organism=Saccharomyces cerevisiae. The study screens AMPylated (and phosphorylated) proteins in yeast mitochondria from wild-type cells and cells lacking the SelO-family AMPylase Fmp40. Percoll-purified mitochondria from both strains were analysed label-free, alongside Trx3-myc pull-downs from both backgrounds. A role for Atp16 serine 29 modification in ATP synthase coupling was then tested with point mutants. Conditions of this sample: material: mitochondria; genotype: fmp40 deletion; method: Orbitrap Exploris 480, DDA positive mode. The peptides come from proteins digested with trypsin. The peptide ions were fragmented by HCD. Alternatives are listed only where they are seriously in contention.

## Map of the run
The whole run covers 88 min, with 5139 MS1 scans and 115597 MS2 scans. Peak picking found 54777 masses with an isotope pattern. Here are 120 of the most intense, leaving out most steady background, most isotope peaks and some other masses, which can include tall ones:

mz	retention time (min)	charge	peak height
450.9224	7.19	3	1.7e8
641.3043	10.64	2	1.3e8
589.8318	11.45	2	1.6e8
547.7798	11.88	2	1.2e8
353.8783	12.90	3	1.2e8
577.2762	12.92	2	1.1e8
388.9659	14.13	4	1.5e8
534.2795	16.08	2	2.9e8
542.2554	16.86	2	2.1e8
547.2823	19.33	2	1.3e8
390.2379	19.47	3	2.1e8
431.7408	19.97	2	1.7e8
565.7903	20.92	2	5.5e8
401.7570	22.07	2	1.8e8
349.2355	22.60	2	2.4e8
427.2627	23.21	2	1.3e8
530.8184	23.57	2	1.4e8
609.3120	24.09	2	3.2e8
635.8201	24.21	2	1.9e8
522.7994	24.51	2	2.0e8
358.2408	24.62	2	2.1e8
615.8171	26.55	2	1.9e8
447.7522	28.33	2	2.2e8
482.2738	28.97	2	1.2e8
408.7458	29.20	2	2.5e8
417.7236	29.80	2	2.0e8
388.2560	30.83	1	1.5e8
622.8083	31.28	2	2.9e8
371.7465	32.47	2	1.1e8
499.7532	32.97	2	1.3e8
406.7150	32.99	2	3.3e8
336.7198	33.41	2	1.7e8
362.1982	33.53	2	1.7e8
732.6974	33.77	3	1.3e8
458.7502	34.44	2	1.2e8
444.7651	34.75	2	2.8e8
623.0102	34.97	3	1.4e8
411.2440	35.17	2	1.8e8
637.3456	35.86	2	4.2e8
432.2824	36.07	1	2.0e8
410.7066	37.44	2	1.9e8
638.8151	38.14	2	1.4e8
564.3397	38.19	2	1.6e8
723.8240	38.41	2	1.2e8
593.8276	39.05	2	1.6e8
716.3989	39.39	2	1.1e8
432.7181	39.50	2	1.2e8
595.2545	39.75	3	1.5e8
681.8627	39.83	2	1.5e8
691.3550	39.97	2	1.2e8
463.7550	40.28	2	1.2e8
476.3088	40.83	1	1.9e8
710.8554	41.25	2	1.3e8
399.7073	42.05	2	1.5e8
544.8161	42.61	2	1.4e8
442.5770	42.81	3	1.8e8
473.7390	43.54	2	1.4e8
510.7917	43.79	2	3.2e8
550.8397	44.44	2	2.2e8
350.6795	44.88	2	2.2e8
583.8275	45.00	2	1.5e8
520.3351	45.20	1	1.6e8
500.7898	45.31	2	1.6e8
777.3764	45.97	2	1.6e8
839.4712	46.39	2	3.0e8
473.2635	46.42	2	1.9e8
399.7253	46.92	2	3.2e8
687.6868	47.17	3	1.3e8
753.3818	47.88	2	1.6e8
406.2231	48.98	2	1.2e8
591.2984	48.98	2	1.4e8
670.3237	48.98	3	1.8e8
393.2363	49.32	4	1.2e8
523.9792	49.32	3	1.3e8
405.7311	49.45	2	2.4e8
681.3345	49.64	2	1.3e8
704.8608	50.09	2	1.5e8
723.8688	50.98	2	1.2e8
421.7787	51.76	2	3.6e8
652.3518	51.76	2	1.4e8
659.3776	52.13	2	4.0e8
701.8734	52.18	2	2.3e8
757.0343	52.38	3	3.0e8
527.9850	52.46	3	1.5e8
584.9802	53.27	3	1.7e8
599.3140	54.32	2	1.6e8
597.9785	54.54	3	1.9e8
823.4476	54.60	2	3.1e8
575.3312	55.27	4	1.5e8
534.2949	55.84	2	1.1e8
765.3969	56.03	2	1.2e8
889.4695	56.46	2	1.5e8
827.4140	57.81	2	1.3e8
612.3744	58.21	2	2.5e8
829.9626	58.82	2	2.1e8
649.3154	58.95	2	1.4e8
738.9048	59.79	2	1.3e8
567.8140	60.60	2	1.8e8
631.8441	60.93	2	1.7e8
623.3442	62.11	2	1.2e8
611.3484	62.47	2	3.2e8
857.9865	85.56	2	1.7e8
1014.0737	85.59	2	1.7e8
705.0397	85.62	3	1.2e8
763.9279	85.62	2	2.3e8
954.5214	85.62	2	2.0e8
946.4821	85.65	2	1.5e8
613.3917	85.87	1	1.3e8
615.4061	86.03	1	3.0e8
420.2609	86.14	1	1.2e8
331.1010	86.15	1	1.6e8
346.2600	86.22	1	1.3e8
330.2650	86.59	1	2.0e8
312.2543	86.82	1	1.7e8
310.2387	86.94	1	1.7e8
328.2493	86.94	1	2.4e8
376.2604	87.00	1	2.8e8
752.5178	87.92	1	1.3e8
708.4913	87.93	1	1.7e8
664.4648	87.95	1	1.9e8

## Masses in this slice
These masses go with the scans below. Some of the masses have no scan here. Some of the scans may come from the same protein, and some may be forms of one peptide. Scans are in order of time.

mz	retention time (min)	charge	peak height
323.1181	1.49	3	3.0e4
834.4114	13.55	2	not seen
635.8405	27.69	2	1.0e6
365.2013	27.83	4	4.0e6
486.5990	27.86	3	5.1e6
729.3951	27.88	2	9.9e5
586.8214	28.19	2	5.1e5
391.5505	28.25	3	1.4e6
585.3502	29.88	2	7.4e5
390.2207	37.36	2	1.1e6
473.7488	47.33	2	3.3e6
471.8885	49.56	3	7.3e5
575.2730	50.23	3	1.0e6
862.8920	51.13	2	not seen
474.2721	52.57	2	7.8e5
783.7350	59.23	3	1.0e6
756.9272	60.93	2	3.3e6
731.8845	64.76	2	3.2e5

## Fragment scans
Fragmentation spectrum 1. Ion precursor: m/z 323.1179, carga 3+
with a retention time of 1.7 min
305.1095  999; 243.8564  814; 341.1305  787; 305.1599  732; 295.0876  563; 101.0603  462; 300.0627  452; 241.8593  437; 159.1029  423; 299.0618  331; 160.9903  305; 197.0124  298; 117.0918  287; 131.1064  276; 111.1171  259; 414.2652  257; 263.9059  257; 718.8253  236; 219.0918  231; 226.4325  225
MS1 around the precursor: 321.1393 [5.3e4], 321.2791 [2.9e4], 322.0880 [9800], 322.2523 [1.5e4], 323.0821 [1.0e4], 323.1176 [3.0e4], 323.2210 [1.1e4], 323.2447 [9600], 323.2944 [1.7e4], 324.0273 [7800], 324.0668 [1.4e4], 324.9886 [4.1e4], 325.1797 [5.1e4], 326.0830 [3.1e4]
Assignments: no assignments
Putative IDs: no peptide assigned

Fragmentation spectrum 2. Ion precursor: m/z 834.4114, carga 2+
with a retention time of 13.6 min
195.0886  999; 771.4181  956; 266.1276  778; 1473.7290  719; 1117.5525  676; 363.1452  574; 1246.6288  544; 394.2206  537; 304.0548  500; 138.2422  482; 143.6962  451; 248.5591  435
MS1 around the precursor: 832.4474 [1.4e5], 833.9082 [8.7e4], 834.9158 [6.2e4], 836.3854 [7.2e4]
Assignments:
- 1117.5525: y10
- 195.0886: b2 +GH
- 266.1276: b3 +A
Putative IDs: {"GHAGVQGNVSAETHFR with an M+1 precursor": "60%", "something unlisted": "40%"}
Protein: BolA-like protein 1 (BOL1, Q3E793), if the peptide is right

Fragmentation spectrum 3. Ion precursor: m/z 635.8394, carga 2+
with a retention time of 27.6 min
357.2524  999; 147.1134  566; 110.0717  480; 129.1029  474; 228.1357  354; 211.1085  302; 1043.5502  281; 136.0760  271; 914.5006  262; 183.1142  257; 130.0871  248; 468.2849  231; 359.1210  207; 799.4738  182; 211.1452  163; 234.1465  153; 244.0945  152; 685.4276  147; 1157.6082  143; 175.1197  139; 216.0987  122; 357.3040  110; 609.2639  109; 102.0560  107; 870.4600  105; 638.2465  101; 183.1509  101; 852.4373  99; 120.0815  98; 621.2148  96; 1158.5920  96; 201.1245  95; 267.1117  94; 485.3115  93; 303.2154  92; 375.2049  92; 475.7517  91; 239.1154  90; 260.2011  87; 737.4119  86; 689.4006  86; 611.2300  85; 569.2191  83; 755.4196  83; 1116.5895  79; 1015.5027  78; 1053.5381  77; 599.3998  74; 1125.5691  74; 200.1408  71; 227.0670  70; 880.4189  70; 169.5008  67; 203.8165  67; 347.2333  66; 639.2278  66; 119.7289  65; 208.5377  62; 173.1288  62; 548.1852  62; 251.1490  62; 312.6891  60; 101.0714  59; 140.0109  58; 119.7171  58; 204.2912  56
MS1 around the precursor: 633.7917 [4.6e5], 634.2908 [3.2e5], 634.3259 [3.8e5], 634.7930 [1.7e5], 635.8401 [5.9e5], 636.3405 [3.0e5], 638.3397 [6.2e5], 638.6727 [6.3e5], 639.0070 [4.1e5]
Assignments:
- 147.1134: y1 +K
- 260.2011: y2 +L
- 357.2524: y3 +P
- 485.3115: y4 +Q
- 685.4276: y6 +SL
- 799.4738: y7 +N
- 914.5006: y8 +D
- 1043.5502: y9 +E
- 228.1357: b2 +LN
- 129.1029: y1-H2O
- 130.0871: y1-NH3
- 468.2849: y4-NH3
- 211.1085: b2-NH3
- 569.2191: b5-NH3
- 200.1408: a2
- 359.1210: internal NED
- 101.0714: imm. Q
- 102.0560: imm. E
Putative IDs: {"LNEDNSLQPLK": "99%"}
Protein: Probable NADPH:adrenodoxin oxidoreductase, mitochondrial (ARH1, P48360)

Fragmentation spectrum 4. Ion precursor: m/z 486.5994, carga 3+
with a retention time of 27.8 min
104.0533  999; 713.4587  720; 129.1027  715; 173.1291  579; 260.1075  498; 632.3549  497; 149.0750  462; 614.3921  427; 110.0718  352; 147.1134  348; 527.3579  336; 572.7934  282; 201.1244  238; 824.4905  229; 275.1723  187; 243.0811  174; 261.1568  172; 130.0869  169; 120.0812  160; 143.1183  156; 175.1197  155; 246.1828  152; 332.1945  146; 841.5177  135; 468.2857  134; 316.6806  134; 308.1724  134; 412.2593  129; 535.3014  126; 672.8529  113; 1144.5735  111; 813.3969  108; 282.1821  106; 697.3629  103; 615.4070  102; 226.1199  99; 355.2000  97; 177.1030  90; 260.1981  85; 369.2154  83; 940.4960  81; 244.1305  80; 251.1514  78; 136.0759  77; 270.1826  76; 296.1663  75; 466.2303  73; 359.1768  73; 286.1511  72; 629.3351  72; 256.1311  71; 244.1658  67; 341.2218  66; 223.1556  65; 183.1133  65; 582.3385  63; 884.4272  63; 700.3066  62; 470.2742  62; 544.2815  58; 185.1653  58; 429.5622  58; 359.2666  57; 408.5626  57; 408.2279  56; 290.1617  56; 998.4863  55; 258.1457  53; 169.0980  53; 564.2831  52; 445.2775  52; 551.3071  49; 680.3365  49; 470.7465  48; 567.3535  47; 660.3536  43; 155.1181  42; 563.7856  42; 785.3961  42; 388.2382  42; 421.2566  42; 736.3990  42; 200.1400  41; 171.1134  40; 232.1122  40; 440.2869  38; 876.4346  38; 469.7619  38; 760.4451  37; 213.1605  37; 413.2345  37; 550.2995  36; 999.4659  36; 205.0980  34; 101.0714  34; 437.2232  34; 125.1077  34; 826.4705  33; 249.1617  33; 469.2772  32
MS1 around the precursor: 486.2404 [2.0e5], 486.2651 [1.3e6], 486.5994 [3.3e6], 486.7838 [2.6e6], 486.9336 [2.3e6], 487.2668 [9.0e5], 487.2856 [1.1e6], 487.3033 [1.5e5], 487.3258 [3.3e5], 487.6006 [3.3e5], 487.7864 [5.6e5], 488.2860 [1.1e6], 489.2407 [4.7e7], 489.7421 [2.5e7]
Assignments:
- 147.1134: y1 +K
- 261.1568: y2 +N
- 332.1945: y3 +A
- 445.2775: y4 +I
- 582.3385: y5 +H
- 697.3629: y6 +D
- 413.2345: y7++ +K
- 940.4960: y8 +D
- 470.7465: y8++
- 544.2815: y9++ +F
- 1144.5735: y10 +G
- 572.7934: y10++
- 629.3351: y11++ +I
- 672.8529: y12++ +S
- 201.1244: b2 +LS
- 129.1027: y1-H2O
- 130.0869: y1-NH3
- 244.1305: y2-NH3
- 680.3365: y6-NH3
- 563.7856: y10-H2O++
- 564.2831: y10-NH3++
- 183.1133: b2-H2O
- 173.1291: a2
- 258.1457: internal SIG
- 110.0718: imm. H
- 120.0812: imm. F
Putative IDs: {"LSIGFDKDHIANK": "99%"}
Protein: Probable NADPH:adrenodoxin oxidoreductase, mitochondrial (ARH1, P48360)
Looks chimeric with: MQVSPAIVK/2 at m/z 486.78, with y2 246.1828, b2 260.1075, b3 359.1768, y3 359.2666, y5 527.3579, y6 614.3921, y7 713.4587, y8 841.5177

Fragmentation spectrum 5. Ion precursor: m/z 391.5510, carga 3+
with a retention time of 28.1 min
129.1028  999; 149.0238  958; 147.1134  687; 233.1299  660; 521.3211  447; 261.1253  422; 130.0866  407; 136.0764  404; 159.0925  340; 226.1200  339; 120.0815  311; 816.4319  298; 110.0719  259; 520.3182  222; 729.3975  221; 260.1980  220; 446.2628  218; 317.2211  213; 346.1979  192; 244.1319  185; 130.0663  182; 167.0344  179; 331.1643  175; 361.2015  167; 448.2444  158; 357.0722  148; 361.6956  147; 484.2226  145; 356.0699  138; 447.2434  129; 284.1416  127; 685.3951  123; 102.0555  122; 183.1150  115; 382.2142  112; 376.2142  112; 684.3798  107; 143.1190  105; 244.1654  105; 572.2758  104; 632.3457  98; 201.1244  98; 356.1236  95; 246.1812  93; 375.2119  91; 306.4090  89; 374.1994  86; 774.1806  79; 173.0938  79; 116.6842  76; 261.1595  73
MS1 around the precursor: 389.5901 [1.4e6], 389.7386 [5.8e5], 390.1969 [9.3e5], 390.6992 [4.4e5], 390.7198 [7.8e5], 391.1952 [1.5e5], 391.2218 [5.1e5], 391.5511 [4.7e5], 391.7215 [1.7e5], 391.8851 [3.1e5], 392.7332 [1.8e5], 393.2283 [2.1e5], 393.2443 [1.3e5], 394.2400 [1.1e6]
Assignments:
- 147.1134: y1 +K
- 246.1812: y2 +V
- 317.2211: y3 +A
- 446.2628: y4 +E
- 632.3457: y5 +W
- 729.3975: y6 +P
- 816.4319: y7 +S
- 129.1028: y1-H2O
- 130.0866: y1-NH3
- 201.1244: a2
- 331.1643: internal DKS
- 484.2226: internal PWEA
- 102.0555: imm. E
- 159.0925: imm. W
Putative IDs: {"LDKSPWEAVK": "99%"}
Protein: Histidine--tRNA ligase, mitochondrial (HTS1, P07263)

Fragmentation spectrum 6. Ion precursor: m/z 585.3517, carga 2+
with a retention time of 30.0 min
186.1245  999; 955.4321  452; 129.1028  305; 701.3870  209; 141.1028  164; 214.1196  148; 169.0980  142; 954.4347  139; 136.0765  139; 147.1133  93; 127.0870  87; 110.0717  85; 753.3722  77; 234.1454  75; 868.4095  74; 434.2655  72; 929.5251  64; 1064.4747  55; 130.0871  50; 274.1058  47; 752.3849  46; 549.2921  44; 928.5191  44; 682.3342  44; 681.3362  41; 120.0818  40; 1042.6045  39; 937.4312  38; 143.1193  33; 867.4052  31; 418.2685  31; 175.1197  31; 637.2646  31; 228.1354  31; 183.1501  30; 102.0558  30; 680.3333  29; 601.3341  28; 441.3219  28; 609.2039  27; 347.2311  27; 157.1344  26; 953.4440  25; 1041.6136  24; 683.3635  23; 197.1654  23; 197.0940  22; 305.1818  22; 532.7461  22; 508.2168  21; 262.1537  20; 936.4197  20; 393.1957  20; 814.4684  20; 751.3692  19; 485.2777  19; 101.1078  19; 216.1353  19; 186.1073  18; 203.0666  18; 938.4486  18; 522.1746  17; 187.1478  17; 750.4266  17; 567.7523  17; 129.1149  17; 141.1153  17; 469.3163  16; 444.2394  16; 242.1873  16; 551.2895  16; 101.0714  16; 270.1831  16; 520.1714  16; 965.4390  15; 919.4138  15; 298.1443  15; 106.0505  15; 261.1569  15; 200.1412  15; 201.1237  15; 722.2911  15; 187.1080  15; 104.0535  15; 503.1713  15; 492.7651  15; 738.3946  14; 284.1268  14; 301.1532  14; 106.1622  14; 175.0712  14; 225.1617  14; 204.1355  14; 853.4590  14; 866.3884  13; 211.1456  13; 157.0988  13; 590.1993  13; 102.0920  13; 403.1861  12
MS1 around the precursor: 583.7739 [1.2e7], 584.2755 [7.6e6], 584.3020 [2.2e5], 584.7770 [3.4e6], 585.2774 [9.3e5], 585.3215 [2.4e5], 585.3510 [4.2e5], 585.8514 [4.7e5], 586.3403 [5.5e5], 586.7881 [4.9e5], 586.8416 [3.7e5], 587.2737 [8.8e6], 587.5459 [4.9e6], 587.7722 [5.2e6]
Assignments:
- 147.1133: y1 +K
- 305.1818: y3 +GT
- 418.2685: y4 +L
- 701.3870: y7 +PGE
- 814.4684: y8 +I
- 928.5191: y9 +N
- 1041.6136: y10 +L
- 242.1873: b2 +KL
- 469.3163: b4 +NI
- 129.1028: y1-H2O
- 130.0871: y1-NH3
- 225.1617: b2-NH3
- 101.1078: a1
- 441.3219: a4
- 102.0558: imm. E
Putative IDs: {"KLNIPGELGTK": "90%"}
Protein: Probable NADPH:adrenodoxin oxidoreductase, mitochondrial (ARH1, P48360)

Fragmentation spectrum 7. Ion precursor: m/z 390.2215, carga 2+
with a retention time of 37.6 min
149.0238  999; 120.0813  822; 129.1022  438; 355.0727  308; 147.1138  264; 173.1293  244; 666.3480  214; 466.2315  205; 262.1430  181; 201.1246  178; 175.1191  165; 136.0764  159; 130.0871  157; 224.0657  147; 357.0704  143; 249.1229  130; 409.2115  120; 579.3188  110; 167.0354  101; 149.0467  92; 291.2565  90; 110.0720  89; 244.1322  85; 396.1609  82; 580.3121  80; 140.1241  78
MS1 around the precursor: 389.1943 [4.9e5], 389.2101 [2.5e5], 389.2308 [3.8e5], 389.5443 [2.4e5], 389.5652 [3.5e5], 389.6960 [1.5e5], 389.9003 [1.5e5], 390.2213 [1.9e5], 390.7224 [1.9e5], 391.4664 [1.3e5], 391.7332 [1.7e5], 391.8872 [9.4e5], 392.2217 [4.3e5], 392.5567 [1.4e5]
Relative to scan 4, this peptide measures about 678.35 Da lighter. Shared peaks include that scan's b2 and y1. Shifted by that mass: scan 4's y8 to 262.1430 (y2 here), y10 to 466.2315 (y4 here).
Assignments:
- 147.1138: y1 +K
- 262.1430: y2 +D
- 409.2115: y3 +F
- 466.2315: y4 +G
- 579.3188: y5 +I
- 666.3480: y6 +S
- 201.1246: b2 +LS
- 129.1022: y1-H2O
- 130.0871: y1-NH3
- 244.1322: y2-H2O
- 173.1293: a2
- 120.0813: imm. F
Putative IDs: {"LSIGFDK": "99%"}
Protein: Probable NADPH:adrenodoxin oxidoreductase, mitochondrial (ARH1, P48360)

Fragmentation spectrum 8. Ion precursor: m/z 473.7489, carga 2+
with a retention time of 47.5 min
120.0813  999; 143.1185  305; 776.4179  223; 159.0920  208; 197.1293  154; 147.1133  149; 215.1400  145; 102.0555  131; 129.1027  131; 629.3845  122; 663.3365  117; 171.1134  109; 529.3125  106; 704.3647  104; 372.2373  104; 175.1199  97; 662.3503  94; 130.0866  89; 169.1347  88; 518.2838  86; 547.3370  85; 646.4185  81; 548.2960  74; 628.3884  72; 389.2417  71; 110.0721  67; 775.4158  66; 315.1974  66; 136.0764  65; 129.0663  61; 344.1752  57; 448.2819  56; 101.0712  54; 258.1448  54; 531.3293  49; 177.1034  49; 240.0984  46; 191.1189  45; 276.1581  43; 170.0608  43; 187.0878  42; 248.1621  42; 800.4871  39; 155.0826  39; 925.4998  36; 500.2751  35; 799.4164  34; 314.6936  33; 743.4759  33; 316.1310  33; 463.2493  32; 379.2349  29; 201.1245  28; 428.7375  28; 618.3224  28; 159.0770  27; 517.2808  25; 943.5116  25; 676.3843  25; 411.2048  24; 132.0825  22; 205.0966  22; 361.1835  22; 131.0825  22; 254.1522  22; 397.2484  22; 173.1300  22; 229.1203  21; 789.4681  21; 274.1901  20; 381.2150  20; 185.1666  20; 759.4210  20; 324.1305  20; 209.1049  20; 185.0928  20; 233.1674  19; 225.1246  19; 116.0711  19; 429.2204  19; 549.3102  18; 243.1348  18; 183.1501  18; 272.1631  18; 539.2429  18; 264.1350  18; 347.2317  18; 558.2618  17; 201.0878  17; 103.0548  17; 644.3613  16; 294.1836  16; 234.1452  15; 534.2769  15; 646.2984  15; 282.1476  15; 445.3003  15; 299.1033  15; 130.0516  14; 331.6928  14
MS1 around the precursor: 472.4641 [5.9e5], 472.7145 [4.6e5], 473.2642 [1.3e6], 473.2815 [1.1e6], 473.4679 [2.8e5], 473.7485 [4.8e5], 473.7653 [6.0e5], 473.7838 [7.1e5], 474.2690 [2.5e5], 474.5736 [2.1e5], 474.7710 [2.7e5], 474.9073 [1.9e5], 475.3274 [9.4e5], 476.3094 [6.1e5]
Assignments:
- 147.1133: y1 +K
- 276.1581: y2 +E
- 389.2417: y3 +L
- 518.2838: y4 +E
- 704.3647: y5 +W
- 243.1348: b2 +EL
- 429.2204: b3 +W
- 558.2618: b4 +E
- 129.1027: y1-H2O
- 130.0866: y1-NH3
- 258.1448: y2-H2O
- 500.2751: y4-H2O
- 344.1752: y5-NH3++
- 225.1246: b2-H2O
- 411.2048: b3-H2O
- 102.0555: a1
- 215.1400: a2
- 159.0920: imm. W
Putative IDs: {"ELWELEK": "99%"}
Protein: Probable NADPH:adrenodoxin oxidoreductase, mitochondrial (ARH1, P48360)

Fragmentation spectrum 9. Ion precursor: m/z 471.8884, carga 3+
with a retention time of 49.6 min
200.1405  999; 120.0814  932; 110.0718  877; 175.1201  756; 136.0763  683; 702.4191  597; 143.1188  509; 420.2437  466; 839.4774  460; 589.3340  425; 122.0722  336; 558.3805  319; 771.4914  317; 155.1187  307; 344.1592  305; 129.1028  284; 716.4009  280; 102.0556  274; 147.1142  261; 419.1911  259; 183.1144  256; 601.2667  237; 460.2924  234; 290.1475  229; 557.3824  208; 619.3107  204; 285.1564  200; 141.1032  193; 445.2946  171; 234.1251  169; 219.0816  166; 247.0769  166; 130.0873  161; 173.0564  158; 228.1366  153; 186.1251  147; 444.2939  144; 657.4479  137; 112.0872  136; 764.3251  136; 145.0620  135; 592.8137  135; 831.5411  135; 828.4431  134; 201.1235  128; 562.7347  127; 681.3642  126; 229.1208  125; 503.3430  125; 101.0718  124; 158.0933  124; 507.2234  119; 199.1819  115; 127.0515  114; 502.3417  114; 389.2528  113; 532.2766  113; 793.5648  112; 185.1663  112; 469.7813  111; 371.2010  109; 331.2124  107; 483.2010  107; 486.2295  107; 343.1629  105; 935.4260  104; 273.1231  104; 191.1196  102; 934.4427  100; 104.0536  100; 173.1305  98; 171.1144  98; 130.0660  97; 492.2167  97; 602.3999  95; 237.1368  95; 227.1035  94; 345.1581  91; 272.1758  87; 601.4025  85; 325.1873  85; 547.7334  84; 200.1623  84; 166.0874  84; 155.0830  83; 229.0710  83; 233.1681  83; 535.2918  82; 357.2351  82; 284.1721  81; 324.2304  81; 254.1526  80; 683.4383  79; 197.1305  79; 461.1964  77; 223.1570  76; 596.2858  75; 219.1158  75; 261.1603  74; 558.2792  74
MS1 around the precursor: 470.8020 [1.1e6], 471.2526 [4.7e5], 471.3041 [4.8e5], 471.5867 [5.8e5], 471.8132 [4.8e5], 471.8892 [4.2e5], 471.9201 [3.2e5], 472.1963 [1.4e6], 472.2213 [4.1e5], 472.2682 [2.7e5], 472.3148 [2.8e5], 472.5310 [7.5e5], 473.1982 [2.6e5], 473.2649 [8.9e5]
Assignments:
- 147.1142: y1 +K
- 284.1721: y2 +H
- 371.2010: y3 +S
- 486.2295: y4 +D
- 601.2667: y5 +N(+0.98)
- 764.3251: y6 +Y
- 934.4427: y8 +GL
- 129.1028: y1-H2O
- 130.0873: y1-NH3
- 234.1251: a2
- 110.0718: imm. H
- 120.0814: imm. F
- 136.0763: imm. Y
Putative IDs: {"NFAFGLYN(+0.98)DSHK": "85%", "something unlisted": "15%"}
Protein: BolA-like protein 1 (BOL1, Q3E793)

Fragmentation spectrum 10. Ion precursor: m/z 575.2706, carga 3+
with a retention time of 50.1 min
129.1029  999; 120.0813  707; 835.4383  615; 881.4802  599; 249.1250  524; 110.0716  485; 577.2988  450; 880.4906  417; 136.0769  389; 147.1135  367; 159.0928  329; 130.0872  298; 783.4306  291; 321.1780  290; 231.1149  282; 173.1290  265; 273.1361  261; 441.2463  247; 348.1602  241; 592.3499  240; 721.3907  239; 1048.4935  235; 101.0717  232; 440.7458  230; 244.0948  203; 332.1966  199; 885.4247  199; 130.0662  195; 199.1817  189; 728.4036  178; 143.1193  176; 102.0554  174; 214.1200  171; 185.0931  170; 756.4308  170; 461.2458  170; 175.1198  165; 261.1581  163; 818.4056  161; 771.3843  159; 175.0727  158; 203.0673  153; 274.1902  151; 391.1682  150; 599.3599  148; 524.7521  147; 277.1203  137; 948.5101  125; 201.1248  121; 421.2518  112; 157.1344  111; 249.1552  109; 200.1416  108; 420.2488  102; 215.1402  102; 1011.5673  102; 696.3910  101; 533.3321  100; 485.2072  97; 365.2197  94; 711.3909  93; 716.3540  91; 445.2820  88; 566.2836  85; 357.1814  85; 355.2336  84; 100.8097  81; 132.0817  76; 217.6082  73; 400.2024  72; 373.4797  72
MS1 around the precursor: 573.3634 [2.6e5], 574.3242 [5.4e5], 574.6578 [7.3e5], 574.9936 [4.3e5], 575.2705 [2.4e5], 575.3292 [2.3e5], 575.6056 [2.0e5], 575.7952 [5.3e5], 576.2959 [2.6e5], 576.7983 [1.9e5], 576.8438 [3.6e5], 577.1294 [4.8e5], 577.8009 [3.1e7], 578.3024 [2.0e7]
Assignments:
- 147.1135: y1 +K
- 365.2197: y3 +FA
- 577.2988: y5 +PD
- 771.3843: y7 +GH
- 885.4247: y8 +N
- 1048.4935: y9 +Y
- 524.7521: y9++
- 277.1203: b2 +EF
- 129.1029: y1-H2O
- 130.0872: y1-NH3
- 200.1416: y2-H2O
- 201.1248: y2-NH3
- 102.0554: a1
- 249.1250: a2
- 400.2024: internal VNW
- 110.0716: imm. H
- 120.0813: imm. F
- 136.0769: imm. Y
- 159.0928: imm. W
Putative IDs: {"EFVNWYNGHPDFAK": "99%"}
Protein: Probable NADPH:adrenodoxin oxidoreductase, mitochondrial (ARH1, P48360)
Looks chimeric with: DSINEFLANK/2 at m/z 575.79, with b2 203.0673, y2 261.1581, y3 332.1966, y4 445.2820, y5 592.3499, y6 721.3907, y7 835.4383

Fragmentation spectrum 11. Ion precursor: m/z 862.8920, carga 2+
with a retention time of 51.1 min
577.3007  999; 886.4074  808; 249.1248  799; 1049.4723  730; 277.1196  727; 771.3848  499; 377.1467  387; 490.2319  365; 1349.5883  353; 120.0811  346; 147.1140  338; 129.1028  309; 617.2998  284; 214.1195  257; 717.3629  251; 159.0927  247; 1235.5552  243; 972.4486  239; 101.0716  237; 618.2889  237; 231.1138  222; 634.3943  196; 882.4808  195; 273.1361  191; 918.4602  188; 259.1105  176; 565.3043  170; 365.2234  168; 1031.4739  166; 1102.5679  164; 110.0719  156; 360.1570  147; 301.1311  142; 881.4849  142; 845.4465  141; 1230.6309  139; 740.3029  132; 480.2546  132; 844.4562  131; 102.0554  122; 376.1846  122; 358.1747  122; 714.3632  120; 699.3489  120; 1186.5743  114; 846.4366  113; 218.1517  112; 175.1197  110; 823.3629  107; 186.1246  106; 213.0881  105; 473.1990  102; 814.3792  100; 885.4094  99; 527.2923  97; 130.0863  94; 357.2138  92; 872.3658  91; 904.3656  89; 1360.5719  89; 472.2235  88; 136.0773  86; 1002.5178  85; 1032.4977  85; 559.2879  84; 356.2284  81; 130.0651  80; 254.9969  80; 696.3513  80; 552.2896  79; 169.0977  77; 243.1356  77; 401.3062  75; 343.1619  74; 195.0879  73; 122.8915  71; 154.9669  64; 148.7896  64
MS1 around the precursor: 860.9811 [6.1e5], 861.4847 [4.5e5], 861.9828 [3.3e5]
Relative to scan 10, this peptide measures about 0.98 Da heavier. The peaks in common include that scan's b2, y1, y3, y5 and y7. Moved by the same mass: scan 10's y8 to 886.4074, y9 to 1049.4723.
Assignments:
- 147.1140: y1 +K
- 218.1517: y2 +A
- 365.2234: y3 +F
- 480.2546: y4 +D
- 577.3007: y5 +P
- 714.3632: y6 +H
- 771.3848: y7 +G
- 886.4074: y8 +N(+0.98)
- 1049.4723: y9 +Y
- 1235.5552: y10 +W
- 618.2889: y10++
- 1349.5883: y11 +N
- 277.1196: b2 +EF
- 376.1846: b3 +V
- 490.2319: b4 +N
- 1360.5719: b11
- 129.1028: y1-H2O
- 130.0863: y1-NH3
- 559.2879: y5-H2O
- 696.3513: y6-H2O
- 1031.4739: y9-H2O
- 259.1105: b2-H2O
- 358.1747: b3-H2O
- 472.2235: b4-H2O
- 473.1990: b4-NH3
- 102.0554: a1
- 249.1248: a2
- 186.1246: internal VN-CO
- 195.0879: internal GH
- 213.0881: internal PD
- 214.1195: internal VN
- 273.1361: internal NW-CO
- 301.1311: internal NW
- 360.1570: internal PDF
- 110.0719: imm. H
- 120.0811: imm. F
- 136.0773: imm. Y
- 159.0927: imm. W
Putative IDs: {"EFVNWYN(+0.98)GHPDFAK": "99%"}
Protein: Probable NADPH:adrenodoxin oxidoreductase, mitochondrial (ARH1, P48360)

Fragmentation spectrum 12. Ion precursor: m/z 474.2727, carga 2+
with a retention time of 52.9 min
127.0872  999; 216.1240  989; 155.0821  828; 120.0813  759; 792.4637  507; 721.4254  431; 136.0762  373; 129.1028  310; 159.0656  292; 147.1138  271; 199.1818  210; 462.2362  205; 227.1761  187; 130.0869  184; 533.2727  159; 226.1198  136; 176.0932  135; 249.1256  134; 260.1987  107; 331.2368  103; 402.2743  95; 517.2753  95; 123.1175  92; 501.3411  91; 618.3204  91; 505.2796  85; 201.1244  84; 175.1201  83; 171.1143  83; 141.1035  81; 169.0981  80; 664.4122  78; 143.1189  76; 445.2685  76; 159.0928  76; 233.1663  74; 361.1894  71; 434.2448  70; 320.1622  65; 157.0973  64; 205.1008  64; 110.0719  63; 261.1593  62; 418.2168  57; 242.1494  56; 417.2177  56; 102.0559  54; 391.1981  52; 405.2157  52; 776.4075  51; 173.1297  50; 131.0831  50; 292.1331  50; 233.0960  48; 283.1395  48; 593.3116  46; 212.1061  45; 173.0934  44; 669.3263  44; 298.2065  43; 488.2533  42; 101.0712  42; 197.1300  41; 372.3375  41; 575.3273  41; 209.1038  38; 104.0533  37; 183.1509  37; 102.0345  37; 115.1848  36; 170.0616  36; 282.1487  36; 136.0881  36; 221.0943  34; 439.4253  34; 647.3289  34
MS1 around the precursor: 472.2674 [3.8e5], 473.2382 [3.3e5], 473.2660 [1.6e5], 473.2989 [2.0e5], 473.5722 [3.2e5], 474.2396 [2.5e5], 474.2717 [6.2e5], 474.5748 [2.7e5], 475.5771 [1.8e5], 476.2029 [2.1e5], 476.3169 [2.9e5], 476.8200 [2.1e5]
Assignments: no assignments
Putative IDs: not identified

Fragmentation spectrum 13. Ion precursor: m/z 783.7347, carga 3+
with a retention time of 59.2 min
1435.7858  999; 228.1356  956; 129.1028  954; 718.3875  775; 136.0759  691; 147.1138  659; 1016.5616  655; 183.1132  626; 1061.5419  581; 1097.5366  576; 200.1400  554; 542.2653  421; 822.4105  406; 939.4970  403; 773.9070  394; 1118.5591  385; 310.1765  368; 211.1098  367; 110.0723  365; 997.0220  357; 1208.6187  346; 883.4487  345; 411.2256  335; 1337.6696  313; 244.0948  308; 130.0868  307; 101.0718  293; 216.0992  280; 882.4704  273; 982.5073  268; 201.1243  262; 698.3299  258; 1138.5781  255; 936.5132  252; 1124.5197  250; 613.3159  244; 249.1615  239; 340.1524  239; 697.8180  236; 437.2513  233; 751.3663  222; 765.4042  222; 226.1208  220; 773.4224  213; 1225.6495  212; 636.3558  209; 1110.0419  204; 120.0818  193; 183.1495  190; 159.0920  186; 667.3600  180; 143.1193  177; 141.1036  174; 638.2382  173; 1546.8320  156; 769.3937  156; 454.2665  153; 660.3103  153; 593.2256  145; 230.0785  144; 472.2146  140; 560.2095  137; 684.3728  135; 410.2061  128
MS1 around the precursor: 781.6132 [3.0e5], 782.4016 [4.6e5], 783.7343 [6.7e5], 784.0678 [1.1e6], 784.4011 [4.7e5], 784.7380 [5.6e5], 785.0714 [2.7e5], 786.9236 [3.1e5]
Compared with scan 3, this peptide measures about 1078.52 Da heavier. Recurring here: scan 3's b2 and y1. Shifted by that mass: that scan's y3 to 1435.7858 (y12 here).
Assignments:
- 147.1138: y1 +K
- 310.1765: y2 +Y
- 411.2256: y3 +T
- 542.2653: y4 +M
- 769.3937: y6 +NI
- 883.4487: y7 +N
- 982.5073: y8 +V
- 1097.5366: y9 +D
- 613.3159: y10++ +K
- 1435.7858: y12 +PL
- 718.3875: y12++
- 882.4704: y15++ +SLQ
- 939.4970: y16++ +N
- 997.0220: y17++ +D
- 1061.5419: y18++ +E
- 1118.5591: y19++ +N
- 228.1356: b2 +LN
- 129.1028: y1-H2O
- 130.0868: y1-NH3
- 1208.6187: y10-NH3
- 773.4224: y13-H2O++
- 773.9070: y13-NH3++
- 1110.0419: y19-NH3++
- 211.1098: b2-NH3
- 340.1524: b3-NH3
- 200.1400: a2
- 183.1132: internal SL-H2O
- 201.1243: internal SL
- 216.0992: internal NE-CO
- 226.1208: internal QP
- 230.0785: internal DN
- 244.0948: internal NE
- 454.2665: internal PLKD
- 101.0718: imm. Q
- 136.0759: imm. Y
Putative IDs: {"LNEDNSLQPLKDVNNIMTYK": "99%"}
Protein: Probable NADPH:adrenodoxin oxidoreductase, mitochondrial (ARH1, P48360)

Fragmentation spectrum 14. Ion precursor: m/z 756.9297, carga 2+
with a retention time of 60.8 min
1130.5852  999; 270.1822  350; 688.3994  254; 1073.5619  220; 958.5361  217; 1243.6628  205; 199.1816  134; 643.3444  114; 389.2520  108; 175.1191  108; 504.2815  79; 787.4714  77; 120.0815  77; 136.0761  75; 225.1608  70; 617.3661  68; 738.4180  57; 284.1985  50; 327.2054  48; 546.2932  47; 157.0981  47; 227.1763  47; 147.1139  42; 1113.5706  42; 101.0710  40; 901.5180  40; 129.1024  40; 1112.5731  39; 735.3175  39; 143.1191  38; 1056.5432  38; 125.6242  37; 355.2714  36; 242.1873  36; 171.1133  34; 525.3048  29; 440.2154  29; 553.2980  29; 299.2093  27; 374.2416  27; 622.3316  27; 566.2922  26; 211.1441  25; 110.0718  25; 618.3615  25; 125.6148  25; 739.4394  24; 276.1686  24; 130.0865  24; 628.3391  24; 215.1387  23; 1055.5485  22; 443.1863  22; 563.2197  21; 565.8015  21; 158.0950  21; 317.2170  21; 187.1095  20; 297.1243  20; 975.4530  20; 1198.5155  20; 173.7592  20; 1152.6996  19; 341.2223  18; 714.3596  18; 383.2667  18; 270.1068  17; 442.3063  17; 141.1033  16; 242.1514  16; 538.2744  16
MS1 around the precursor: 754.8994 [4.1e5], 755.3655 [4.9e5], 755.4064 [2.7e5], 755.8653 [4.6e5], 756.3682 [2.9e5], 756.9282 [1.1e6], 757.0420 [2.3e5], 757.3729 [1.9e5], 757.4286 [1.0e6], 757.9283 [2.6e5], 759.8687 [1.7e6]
Assignments:
- 175.1191: y1 +R
- 276.1686: y2 +T
- 389.2520: y3 +I
- 504.2815: y4 +D
- 617.3661: y5 +L
- 688.3994: y6 +A
- 787.4714: y7 +V
- 901.5180: y8 +N
- 958.5361: y9 +G
- 1073.5619: y10 +N(+0.98)
- 1130.5852: y11 +G
- 565.8015: y11++
- 1243.6628: y12 +I
- 622.3316: y12++
- 157.0981: b2 +VG
- 270.1822: b3 +I
- 383.2667: b4 +I
- 158.0950: y1-NH3
- 1055.5485: y10-H2O
- 1056.5432: y10-NH3
- 1112.5731: y11-H2O
- 1113.5706: y11-NH3
- 129.1024: a2
- 242.1873: a3
- 355.2714: a4
- 143.1191: internal GI-CO
- 171.1133: internal GI
- 199.1816: internal II-CO
- 215.1387: internal IT
- 227.1763: internal II
- 284.1985: internal GII
- 341.2223: internal GIIG
Putative IDs: {"VGIIGN(+0.98)GNVALDITR": "99%"}
Protein: Probable NADPH:adrenodoxin oxidoreductase, mitochondrial (ARH1, P48360)

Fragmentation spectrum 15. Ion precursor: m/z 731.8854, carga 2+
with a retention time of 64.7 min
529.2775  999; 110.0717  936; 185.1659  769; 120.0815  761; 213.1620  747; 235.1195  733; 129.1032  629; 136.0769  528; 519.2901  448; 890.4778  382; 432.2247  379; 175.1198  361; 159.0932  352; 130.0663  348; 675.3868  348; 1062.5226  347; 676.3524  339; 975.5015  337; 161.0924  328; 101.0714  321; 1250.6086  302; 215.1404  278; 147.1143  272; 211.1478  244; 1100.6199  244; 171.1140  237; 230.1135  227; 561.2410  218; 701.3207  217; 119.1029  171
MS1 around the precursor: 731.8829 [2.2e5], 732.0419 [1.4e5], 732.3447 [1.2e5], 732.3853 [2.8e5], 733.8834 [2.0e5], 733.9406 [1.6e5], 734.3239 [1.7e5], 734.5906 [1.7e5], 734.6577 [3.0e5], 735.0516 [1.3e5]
Assignments:
- 432.2247: y3 +HLY
- 529.2775: y4 +P
- 676.3524: y5 +F
- 975.5015: y8 +GEI
- 1062.5226: y9 +S
- 1250.6086: y11 +TS
- 213.1620: b2 +VL
- 185.1659: a2
- 215.1404: internal LT
- 235.1195: internal PH
- 110.0717: imm. H
- 120.0815: imm. F
- 136.0769: imm. Y
Putative IDs: {"VLTSSGEIFPHLY": "99%"}
Protein: Probable NADPH:adrenodoxin oxidoreductase, mitochondrial (ARH1, P48360)

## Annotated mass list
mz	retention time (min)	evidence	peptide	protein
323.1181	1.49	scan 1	not assigned	-
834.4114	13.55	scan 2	GHAGVQGNVSAETHFR with an M+1 precursor (uncertain)	BOL1, if the peptide is right
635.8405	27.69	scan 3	LNEDNSLQPLK	ARH1
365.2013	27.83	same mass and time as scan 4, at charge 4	LSIGFDKDHIANK	ARH1
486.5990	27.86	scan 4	LSIGFDKDHIANK	ARH1
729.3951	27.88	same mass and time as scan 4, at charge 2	LSIGFDKDHIANK	ARH1
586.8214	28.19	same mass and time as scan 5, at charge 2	LDKSPWEAVK	HTS1
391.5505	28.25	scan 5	LDKSPWEAVK	HTS1
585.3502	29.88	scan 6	KLNIPGELGTK	ARH1
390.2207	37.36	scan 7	LSIGFDK	ARH1
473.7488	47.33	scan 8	ELWELEK	ARH1
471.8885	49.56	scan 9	NFAFGLYN(+0.98)DSHK	BOL1
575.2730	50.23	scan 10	EFVNWYNGHPDFAK	ARH1
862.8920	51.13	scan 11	EFVNWYN(+0.98)GHPDFAK	ARH1
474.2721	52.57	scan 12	not assigned	-
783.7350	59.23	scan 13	LNEDNSLQPLKDVNNIMTYK	ARH1
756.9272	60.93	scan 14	VGIIGN(+0.98)GNVALDITR	ARH1
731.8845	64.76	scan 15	VLTSSGEIFPHLY	ARH1

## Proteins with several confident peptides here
- Scans 3, 4, 6, 7, 8, 10, 11, 13, 14 and 15: 9 peptides of Probable NADPH:adrenodoxin oxidoreductase, mitochondrial (ARH1, P48360). These scans cover residues 127-137, 144-157, 172-186, 238-244, 335-354, 375-387 and 391-403 of its 493 residues.